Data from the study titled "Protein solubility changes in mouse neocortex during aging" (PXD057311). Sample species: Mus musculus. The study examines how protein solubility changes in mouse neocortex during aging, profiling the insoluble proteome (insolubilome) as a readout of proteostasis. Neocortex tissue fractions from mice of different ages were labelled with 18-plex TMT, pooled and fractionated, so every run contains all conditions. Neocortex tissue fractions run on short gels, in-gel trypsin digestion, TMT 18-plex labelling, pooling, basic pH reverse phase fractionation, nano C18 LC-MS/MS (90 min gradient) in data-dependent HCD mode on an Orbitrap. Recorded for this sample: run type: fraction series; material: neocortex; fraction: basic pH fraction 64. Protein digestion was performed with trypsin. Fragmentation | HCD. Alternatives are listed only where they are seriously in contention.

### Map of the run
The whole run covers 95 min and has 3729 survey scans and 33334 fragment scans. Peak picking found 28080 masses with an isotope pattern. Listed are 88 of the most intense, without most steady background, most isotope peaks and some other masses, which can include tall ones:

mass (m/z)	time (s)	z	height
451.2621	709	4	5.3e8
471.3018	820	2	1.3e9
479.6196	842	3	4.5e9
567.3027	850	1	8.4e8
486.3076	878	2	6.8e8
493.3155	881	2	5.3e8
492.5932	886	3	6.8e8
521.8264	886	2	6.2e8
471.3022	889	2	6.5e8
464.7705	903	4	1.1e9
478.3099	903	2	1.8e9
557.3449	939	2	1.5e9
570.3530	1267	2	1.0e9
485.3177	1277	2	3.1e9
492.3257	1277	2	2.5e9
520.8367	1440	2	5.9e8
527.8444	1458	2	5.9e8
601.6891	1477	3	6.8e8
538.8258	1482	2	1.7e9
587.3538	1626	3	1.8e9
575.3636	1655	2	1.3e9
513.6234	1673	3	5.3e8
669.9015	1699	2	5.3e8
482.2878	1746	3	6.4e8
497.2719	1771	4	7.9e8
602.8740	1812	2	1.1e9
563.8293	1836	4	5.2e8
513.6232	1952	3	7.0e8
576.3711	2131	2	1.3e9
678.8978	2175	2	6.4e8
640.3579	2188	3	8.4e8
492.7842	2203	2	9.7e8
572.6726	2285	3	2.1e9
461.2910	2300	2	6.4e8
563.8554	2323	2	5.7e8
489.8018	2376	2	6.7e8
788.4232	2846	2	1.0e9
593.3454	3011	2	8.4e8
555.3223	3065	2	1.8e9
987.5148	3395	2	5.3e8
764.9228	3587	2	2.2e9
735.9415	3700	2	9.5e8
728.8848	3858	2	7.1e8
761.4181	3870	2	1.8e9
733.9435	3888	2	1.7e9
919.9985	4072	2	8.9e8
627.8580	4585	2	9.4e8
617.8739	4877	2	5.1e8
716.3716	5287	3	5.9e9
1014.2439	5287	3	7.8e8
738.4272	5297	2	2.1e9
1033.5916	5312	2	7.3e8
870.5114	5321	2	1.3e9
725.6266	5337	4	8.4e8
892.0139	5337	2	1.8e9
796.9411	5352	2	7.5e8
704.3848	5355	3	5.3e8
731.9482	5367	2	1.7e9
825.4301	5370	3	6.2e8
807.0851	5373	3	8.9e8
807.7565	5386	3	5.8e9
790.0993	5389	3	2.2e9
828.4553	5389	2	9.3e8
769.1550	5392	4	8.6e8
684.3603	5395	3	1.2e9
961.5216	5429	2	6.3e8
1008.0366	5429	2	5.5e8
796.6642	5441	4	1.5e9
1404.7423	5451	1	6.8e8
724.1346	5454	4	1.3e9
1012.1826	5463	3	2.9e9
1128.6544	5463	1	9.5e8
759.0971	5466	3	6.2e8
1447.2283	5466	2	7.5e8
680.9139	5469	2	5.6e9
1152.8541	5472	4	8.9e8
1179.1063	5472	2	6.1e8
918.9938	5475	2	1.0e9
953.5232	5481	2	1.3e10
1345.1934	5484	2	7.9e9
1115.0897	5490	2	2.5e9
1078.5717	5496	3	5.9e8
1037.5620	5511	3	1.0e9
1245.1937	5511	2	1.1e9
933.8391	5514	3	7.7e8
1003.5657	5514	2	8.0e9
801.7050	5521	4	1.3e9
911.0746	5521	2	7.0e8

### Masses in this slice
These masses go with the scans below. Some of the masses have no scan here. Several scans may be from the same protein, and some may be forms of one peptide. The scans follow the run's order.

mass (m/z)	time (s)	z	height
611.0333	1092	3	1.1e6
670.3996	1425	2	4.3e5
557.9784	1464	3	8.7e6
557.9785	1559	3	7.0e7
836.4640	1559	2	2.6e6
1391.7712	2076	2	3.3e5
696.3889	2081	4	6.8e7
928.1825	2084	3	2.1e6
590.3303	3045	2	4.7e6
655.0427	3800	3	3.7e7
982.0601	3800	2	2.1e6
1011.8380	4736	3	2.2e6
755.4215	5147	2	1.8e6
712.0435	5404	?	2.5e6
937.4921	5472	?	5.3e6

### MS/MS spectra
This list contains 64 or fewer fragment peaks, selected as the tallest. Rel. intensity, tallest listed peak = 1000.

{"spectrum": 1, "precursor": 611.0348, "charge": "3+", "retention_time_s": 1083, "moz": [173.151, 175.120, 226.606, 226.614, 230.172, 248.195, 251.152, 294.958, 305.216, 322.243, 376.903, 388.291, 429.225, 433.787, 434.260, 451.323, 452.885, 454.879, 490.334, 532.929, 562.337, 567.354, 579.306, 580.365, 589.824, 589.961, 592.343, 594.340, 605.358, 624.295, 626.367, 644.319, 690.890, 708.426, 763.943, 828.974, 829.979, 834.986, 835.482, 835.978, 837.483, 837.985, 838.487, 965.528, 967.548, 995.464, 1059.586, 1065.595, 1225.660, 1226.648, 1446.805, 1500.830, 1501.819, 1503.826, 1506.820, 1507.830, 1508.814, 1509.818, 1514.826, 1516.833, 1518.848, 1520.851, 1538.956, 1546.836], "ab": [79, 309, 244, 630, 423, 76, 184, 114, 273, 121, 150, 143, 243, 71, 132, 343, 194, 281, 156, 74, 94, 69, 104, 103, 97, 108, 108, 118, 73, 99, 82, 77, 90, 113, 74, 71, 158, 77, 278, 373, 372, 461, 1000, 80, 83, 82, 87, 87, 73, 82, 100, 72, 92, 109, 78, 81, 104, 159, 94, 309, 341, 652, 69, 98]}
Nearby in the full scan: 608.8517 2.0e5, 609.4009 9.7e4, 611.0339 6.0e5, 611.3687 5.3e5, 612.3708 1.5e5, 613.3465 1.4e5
Annotated peaks: 305.216 whole tag, 433.787 b2(2+), 434.260 b1, 451.323 y1, 562.337 b4(2+), 580.365 y2, 605.358 precursor-17(3+), 626.367 b5(2+), 690.890 b6(2+), 708.426 y3, 965.528 y5
Best candidate: [TMTpro]-EK[TMTpro]QEQEK[TMTpro]
How sure: fairly high, 90%
From: MAP7 domain-containing protein 2 (Map7d2, A2AG50) (or a close relative)

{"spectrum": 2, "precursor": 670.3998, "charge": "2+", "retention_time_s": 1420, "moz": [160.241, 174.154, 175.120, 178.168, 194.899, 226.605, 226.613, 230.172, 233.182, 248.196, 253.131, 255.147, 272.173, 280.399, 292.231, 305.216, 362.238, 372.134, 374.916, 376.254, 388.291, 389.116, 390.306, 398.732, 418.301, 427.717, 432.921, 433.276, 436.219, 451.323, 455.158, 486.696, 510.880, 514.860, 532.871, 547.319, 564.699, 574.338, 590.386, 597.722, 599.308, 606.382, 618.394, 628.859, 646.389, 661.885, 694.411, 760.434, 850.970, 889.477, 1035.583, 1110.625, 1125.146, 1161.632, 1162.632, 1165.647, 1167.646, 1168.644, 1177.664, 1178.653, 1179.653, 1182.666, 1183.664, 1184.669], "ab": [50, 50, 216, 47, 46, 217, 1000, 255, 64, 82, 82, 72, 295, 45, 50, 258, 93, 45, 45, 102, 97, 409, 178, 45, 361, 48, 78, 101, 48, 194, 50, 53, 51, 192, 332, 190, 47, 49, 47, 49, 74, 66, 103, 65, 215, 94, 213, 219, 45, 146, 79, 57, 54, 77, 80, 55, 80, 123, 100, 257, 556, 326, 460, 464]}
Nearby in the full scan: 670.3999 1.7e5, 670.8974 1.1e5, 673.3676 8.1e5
Annotated peaks: 305.216 whole tag, 362.238 b1, 433.276 b2, 451.323 y1, 547.319 b3, 618.394 a4, 646.389 b4, 661.885 precursor-17(2+), 694.411 y3, 760.434 b5, 889.477 b6
Best candidate: [TMTpro]-GANVNEK[TMTpro]
How sure: medium, 70%
From: Poly [ADP-ribose] polymerase tankyrase-1 (Tnks, Q6PFX9), if the peptide is right

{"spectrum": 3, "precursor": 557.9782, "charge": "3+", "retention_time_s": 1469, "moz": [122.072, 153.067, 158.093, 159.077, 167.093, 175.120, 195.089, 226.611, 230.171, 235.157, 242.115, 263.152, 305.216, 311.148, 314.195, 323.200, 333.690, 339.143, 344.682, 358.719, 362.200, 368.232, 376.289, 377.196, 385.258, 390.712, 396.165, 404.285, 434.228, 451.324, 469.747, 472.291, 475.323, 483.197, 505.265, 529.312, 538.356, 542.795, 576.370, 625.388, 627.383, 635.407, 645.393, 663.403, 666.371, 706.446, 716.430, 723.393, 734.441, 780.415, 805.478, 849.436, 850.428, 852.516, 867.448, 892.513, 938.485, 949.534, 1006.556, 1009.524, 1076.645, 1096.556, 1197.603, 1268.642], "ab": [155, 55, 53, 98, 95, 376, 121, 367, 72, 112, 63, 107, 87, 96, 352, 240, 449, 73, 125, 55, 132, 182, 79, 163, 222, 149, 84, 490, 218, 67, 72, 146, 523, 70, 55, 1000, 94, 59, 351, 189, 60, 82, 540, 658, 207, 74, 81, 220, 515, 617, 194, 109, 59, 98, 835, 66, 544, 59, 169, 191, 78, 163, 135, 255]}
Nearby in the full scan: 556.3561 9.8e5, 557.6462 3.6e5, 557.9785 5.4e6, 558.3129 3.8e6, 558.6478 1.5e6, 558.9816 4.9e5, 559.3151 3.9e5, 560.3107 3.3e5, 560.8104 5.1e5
Annotated peaks: 158.093 y1-17, 159.077 internal SA, 167.093 internal GH-28, 175.120 y1, 195.089 internal GH, 242.115 internal GSP, 305.216 whole tag, 333.690 y6(2+), 339.143 internal SGGH, 362.200 y7(2+), 368.232 y3-17, 376.289 a1, 385.258 y3, 390.712 y8(2+), 404.285 b1, 434.228 y9(2+), 469.747 y10(2+), 472.291 y4, 475.323 b2, 505.265 y11(2+), 529.312 y5, 576.370 b3, 635.407 a4, 645.393 b4-18, 663.403 b4, 666.371 y6, 706.446 a5, 716.430 b5-18, 723.393 y7, 734.441 b5, 780.415 y8, 805.478 b6, 849.436 y9-18, 850.428 y9-17, 867.448 y9, 892.513 b7, 938.485 y10, 949.534 b8, 1006.556 b9, 1009.524 y11, 1096.556 y12, 1197.603 y13, 1268.642 y14
Best candidate: [TMTpro]-VATSAASGGHGSPLR
How sure: high, 99%
From: MAP7 domain-containing protein 2 (Map7d2, A2AG50)

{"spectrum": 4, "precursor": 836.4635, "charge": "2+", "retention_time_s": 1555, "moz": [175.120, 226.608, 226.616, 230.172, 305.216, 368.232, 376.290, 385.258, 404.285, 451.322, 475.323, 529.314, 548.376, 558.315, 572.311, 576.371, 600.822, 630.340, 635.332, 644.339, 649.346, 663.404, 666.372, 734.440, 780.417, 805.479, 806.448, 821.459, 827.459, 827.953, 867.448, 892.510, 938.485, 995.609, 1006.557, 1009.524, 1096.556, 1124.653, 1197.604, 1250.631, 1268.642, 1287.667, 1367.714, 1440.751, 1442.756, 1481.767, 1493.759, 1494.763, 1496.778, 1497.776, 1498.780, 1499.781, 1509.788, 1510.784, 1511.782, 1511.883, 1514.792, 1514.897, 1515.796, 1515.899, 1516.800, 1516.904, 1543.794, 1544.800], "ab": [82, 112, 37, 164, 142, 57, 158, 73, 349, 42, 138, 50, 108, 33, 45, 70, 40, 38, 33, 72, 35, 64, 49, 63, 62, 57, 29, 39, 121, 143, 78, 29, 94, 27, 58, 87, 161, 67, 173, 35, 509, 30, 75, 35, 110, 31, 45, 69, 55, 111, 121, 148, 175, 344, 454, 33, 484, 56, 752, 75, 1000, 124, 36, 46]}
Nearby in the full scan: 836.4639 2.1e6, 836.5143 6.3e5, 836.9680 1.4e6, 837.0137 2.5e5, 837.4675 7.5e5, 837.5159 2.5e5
Same neutral mass as scan 3, in a different charge state. Shared peaks include that scan's y6, y8, y9, y10, y11, y12, y13 and y14.
Annotated peaks: 175.120 y1, 305.216 whole tag, 368.232 y3-17, 376.290 a1, 385.258 y3, 404.285 b1, 475.323 b2, 529.314 y5, 548.376 a3, 572.311 b10(2+), 576.371 b3, 600.822 b11(2+), 635.332 b12-18(2+), 644.339 b12(2+), 649.346 y6-17, 663.404 b4, 666.372 y6, 734.440 b5, 780.417 y8, 805.479 b6, 827.459 precursor-18(2+), 827.953 precursor-17(2+), 867.448 y9, 892.510 b7, 938.485 y10, 1006.557 b9, 1009.524 y11, 1096.556 y12, 1197.604 y13, 1250.631 y14-18, 1268.642 y14, 1287.667 b12
Best candidate: [TMTpro]-VATSAASGGHGSPLR
How sure: high, 99%
From: MAP7 domain-containing protein 2 (Map7d2, A2AG50)

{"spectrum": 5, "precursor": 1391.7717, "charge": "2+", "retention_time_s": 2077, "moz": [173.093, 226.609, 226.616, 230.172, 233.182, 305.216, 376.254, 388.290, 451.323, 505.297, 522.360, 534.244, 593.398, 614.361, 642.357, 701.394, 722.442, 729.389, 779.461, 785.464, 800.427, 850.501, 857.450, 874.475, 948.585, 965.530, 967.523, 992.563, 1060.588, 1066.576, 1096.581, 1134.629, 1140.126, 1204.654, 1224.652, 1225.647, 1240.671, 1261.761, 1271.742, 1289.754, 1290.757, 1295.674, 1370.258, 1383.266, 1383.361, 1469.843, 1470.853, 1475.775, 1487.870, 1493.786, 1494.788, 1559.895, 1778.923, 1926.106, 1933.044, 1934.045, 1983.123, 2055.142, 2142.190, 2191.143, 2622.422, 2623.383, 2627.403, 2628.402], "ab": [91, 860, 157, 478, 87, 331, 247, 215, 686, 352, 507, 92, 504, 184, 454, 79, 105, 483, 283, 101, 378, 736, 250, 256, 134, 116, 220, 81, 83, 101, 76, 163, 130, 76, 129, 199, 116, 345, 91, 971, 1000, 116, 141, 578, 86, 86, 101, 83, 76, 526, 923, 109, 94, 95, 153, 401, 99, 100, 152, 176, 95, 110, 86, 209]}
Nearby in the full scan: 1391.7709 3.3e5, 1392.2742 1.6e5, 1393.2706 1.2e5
Annotated peaks: 173.093 internal TA, 305.216 whole tag, 376.254 b1, 451.323 y1, 505.297 b2, 522.360 y2, 593.398 y3, 614.361 a3, 642.357 b3, 701.394 a4, 722.442 y4, 729.389 b4, 779.461 y5, 800.427 b5, 850.501 y6, 857.450 b6, 965.530 y7, 1066.576 y8, 1224.652 y10, 1261.761 a7, 1271.742 b7-18, 1289.754 b7, 1290.757 b7 iso1, 1295.674 y11, 1383.266 precursor-17(2+), 1469.843 b9-18, 1470.853 b9-18 iso1, 1475.775 y13-18, 1493.786 y13, 1494.788 y13 iso1, 1926.106 y14, 1933.044 b14, 1983.123 y15
Best candidate: [TMTpro]-AEHSAGK[TMTpro]PTAGTTDAGEAAK[TMTpro]
How sure: high, 99%
From: MAP7 domain-containing protein 2 (Map7d2, A2AG50)

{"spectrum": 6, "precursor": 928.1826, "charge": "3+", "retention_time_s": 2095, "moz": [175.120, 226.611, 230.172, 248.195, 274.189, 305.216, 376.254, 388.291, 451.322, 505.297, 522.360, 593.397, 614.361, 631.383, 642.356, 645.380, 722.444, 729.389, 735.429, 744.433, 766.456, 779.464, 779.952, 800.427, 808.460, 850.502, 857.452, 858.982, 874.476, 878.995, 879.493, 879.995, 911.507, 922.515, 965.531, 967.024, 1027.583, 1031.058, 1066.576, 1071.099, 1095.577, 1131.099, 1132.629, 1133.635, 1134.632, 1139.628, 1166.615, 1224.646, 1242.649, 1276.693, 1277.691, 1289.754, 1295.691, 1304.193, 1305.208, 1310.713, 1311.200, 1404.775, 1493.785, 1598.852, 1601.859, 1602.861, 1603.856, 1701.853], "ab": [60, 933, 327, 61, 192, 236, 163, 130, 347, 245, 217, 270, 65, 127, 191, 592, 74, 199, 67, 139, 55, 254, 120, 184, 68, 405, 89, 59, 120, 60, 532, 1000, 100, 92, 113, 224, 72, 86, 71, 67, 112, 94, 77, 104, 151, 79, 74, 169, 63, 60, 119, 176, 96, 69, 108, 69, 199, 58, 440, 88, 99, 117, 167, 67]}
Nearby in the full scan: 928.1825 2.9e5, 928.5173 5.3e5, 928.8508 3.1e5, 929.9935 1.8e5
The same neutral mass as scan 5, in a different charge state and at about the same time. The peaks in common include that scan's y4, y5, y6, y7, y8, y10, y11 and y13.
Annotated peaks: 305.216 whole tag, 376.254 b1, 451.322 y1, 505.297 b2, 522.360 y2, 593.397 y3, 614.361 a3, 642.356 b3, 645.380 b7(2+), 722.444 y4, 729.389 b4, 735.429 b9-18(2+), 744.433 b9(2+), 779.464 y5, 779.952 b10(2+), 800.427 b5, 808.460 b11(2+), 850.502 y6, 857.452 b6, 858.982 b12(2+), 922.515 precursor-17(3+), 965.531 y7, 967.024 b14(2+), 1027.583 y16(2+), 1031.058 b16(2+), 1066.576 y8, 1071.099 y17(2+), 1095.577 b17(2+), 1131.099 b18(2+), 1139.628 y18(2+), 1166.615 b19(2+), 1224.646 y10, 1289.754 b7, 1295.691 y11, 1493.785 y13
Best candidate: [TMTpro]-AEHSAGK[TMTpro]PTAGTTDAGEAAK[TMTpro]
How sure: high, 99%
From: MAP7 domain-containing protein 2 (Map7d2, A2AG50)

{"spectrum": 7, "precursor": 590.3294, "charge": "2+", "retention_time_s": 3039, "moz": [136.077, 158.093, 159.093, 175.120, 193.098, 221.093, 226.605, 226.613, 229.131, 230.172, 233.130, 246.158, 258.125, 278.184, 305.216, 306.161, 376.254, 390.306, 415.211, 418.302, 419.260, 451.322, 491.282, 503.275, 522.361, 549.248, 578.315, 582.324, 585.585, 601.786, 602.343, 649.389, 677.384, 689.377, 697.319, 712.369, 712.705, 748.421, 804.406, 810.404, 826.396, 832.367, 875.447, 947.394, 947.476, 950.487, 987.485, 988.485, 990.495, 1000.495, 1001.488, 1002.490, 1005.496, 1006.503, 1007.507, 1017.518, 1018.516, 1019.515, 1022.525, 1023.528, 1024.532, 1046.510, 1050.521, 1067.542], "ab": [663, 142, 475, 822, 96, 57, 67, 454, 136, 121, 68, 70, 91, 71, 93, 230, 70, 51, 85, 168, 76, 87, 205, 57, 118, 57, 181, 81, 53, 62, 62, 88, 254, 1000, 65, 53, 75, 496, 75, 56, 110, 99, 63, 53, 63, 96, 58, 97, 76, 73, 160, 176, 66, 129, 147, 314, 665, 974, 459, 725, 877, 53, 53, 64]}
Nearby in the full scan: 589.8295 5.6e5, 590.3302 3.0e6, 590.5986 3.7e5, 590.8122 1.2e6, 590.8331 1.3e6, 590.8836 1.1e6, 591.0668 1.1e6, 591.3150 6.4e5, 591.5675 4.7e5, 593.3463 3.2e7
Annotated peaks: 158.093 y1-17, 159.093 Imm-W, 175.120 y1, 229.131 y2-17, 246.158 y2, 305.216 whole tag, 376.254 b1, 415.211 y3-17, 491.282 b2, 503.275 y4, 578.315 b3, 602.343 y5, 649.389 a4, 677.384 b4, 689.377 y6, 748.421 b5, 804.406 y7
Best candidate: [TMTpro]-ADSVAWAR
How sure: high, 99%
From: Sushi domain-containing protein 2 (Susd2, Q9DBX3)

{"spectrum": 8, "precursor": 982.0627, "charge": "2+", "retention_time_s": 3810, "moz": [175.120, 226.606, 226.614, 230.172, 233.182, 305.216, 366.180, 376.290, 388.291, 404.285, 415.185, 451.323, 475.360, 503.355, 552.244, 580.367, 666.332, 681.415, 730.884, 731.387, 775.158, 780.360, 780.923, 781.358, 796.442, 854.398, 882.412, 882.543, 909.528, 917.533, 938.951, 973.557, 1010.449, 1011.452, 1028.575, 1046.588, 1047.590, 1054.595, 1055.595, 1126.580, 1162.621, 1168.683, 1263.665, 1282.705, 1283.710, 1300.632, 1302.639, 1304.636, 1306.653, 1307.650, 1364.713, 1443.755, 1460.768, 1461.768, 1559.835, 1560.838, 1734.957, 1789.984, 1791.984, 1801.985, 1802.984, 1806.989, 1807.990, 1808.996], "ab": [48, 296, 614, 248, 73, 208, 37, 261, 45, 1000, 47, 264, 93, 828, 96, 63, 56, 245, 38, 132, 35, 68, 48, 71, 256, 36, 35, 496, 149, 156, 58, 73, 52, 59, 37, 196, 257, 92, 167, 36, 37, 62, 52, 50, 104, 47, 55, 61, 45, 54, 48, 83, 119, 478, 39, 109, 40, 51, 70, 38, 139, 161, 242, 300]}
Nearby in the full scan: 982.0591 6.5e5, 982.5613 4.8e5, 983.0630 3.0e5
Annotated peaks: 305.216 whole tag, 366.180 internal DHI, 376.290 a1, 404.285 b1, 415.185 internal PTTD, 451.323 y1, 475.360 a2, 503.355 b2, 552.244 internal PTTDH, 580.367 y2, 681.415 y3, 730.884 y10(2+), 796.442 y4, 909.528 y5, 917.533 b6, 1028.575 y6-18, 1046.588 y6, 1047.590 y6 iso1, 1054.595 b7, 1282.705 b9, 1460.768 y10, 1559.835 y11
Best candidate: [TMTpro]-VVPTTDHIDTEK[TMTpro]
How sure: high, 99%
From: TIP41-like protein (Tiprl, Q8BH58)

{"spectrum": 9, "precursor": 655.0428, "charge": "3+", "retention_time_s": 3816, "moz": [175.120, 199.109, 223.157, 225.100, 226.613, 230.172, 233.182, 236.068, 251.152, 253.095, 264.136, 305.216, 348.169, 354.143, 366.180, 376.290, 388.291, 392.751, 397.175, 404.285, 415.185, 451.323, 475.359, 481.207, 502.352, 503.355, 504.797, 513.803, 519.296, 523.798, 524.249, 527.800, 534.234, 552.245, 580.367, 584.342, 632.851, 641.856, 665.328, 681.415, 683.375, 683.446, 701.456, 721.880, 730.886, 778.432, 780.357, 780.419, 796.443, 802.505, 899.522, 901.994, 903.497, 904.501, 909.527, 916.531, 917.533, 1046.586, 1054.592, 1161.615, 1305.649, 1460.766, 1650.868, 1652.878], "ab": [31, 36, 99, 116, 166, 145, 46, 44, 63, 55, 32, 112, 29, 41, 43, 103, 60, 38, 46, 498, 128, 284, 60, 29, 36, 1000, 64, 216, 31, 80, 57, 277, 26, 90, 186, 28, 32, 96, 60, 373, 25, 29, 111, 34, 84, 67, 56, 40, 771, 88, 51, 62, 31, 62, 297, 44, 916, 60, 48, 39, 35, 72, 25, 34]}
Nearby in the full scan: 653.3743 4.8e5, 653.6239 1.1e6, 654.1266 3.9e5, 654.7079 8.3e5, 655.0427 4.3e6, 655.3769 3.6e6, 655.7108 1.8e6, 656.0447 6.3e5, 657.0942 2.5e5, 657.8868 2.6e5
The same neutral mass as scan 8, at another charge and at about the same time. Shared peaks include scan 8's y1, y2, y3, y4, y5, y6, y10 and y10(2+).
Annotated peaks: 199.109 internal PT, 223.157 internal HI-28, 225.100 internal DH-28, 251.152 internal HI, 253.095 internal DH, 305.216 whole tag, 354.143 internal TDH, 366.180 internal DHI, 376.290 a1, 404.285 b1, 415.185 internal PTTD, 451.323 y1, 475.359 a2, 481.207 internal DHID, 503.355 b2, 523.798 y6(2+), 527.800 b7(2+), 552.245 internal PTTDH, 580.367 y2, 584.342 b8(2+), 632.851 b9-18(2+), 641.856 b9(2+), 665.328 internal PTTDHI, 681.415 y3, 683.375 b10-18(2+), 683.446 b4-18, 701.456 b4, 721.880 y10-18(2+), 730.886 y10(2+), 778.432 y4-18, 780.419 y11(2+), 796.443 y4, 802.505 b5, 899.522 b6-18, 909.527 y5, 917.533 b6, 1046.586 y6, 1054.592 b7, 1161.615 y7, 1460.766 y10
Best candidate: [TMTpro]-VVPTTDHIDTEK[TMTpro]
How sure: high, 99%
From: TIP41-like protein (Tiprl, Q8BH58)

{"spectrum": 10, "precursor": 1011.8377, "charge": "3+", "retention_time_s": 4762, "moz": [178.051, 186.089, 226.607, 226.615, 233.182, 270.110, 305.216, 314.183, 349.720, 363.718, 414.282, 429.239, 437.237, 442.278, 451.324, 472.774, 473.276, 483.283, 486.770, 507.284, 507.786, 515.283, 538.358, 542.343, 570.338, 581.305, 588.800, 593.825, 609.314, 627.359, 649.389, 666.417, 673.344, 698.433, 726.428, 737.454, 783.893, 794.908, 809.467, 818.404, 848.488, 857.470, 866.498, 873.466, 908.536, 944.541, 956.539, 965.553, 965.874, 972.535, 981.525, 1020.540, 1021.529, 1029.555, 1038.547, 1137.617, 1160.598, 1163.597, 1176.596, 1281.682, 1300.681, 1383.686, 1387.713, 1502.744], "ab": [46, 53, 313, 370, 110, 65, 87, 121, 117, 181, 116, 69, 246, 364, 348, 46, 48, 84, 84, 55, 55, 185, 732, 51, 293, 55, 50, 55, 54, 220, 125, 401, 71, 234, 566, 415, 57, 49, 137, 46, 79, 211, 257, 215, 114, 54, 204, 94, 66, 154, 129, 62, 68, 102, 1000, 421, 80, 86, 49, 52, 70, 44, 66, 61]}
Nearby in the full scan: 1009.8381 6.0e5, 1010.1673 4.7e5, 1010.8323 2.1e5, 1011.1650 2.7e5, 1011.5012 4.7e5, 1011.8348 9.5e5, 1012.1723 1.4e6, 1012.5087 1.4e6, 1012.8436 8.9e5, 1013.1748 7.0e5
Annotated peaks: 186.089 internal QG, 305.216 whole tag, 451.324 y1, 538.358 y2, 649.389 y3-17, 666.417 y3, 737.454 y4, 848.488 y5-18, 866.498 y5, 981.525 y6, 1020.540 y7-18, 1021.529 y7-17, 1038.547 y7, 1137.617 y8, 1300.681 y9, 1387.713 y10, 1502.744 y11
Best candidate: [Acetyl]-HQGVM[Oxidation]VGM[Oxidation]GQK[TMTpro]DSYVGDEAQSK[TMTpro]
How sure: high, 99%
From: Actin, cytoplasmic 2 (Actg1, P63260) (or a close relative)

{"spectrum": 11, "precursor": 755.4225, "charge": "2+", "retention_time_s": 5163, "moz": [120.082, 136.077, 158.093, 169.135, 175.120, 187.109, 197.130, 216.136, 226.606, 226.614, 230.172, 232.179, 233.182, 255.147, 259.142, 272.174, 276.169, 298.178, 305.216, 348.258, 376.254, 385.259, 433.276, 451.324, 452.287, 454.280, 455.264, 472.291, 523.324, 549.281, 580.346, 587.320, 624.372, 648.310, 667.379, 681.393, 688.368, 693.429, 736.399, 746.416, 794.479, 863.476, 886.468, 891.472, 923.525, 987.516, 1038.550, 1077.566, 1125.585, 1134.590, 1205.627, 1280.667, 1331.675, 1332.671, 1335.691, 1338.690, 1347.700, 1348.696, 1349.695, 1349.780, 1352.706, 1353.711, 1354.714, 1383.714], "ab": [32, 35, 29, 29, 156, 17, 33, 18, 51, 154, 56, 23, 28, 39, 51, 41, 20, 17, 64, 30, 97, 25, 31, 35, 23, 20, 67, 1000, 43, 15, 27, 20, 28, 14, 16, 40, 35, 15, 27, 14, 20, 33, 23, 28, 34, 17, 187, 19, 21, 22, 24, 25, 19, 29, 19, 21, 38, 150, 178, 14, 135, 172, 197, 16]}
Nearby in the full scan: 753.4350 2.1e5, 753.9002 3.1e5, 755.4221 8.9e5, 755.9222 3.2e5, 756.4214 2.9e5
Annotated peaks: 120.082 Imm-F, 158.093 y1-17, 169.135 internal PV-28, 175.120 y1, 197.130 internal PV, 259.142 y2-17, 276.169 y2, 298.178 internal PVT, 305.216 whole tag, 348.258 a1, 376.254 b1, 454.280 y4-18, 455.264 y4-17, 472.291 y4, 523.324 b2, 587.320 y5, 624.372 b3, 681.393 b4, 746.416 precursor-18(2+), 794.479 b5, 886.468 y8, 923.525 b6, 987.516 y9, 1038.550 b7, 1134.590 y10
Best candidate: [TMTpro]-AFTGIEDPVTR
How sure: high, 99%
From: Envoplakin (Evpl, Q9D952)
Looks chimeric with: [TMTpro]-QFLESSELPR, 2+, precursor 755.42. Ions: 272.174 y2, 385.259 y3, 580.346 b2, 688.368 y6, 693.429 b3, 1077.566 y9, 1125.585 b7

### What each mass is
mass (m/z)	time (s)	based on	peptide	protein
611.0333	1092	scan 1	[TMTpro]-EK[TMTpro]QEQEK[TMTpro]	Map7d2 (or a close relative)
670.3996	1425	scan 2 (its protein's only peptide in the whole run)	[TMTpro]-GANVNEK[TMTpro] (uncertain)	Tnks, if the peptide is right (rests on one peptide)
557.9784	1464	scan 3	[TMTpro]-VATSAASGGHGSPLR	Map7d2
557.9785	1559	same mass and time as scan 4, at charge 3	[TMTpro]-VATSAASGGHGSPLR	Map7d2
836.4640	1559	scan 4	[TMTpro]-VATSAASGGHGSPLR	Map7d2
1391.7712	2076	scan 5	[TMTpro]-AEHSAGK[TMTpro]PTAGTTDAGEAAK[TMTpro]	Map7d2
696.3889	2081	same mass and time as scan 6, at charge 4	[TMTpro]-AEHSAGK[TMTpro]PTAGTTDAGEAAK[TMTpro]	Map7d2
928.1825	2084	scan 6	[TMTpro]-AEHSAGK[TMTpro]PTAGTTDAGEAAK[TMTpro]	Map7d2
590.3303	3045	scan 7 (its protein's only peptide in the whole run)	[TMTpro]-ADSVAWAR	Susd2 (rests on one peptide)
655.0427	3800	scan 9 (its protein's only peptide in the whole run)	[TMTpro]-VVPTTDHIDTEK[TMTpro]	Tiprl (rests on one peptide)
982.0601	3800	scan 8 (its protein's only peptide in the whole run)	[TMTpro]-VVPTTDHIDTEK[TMTpro]	Tiprl (rests on one peptide)
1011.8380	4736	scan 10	[Acetyl]-HQGVM[Oxidation]VGM[Oxidation]GQK[TMTpro]DSYVGDEAQSK[TMTpro]	Actg1 (or a close relative)
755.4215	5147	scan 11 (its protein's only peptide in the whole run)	[TMTpro]-AFTGIEDPVTR	Evpl (rests on one peptide)
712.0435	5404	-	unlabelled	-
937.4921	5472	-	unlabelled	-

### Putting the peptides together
- Scans 1, 3, 4, 5 and 6: 3 peptides of MAP7 domain-containing protein 2 (Map7d2, A2AG50). These scans cover residues 304-318, 432-451 and 538-544 of its 781 residues. 1 of the peptides could also come from a close relative.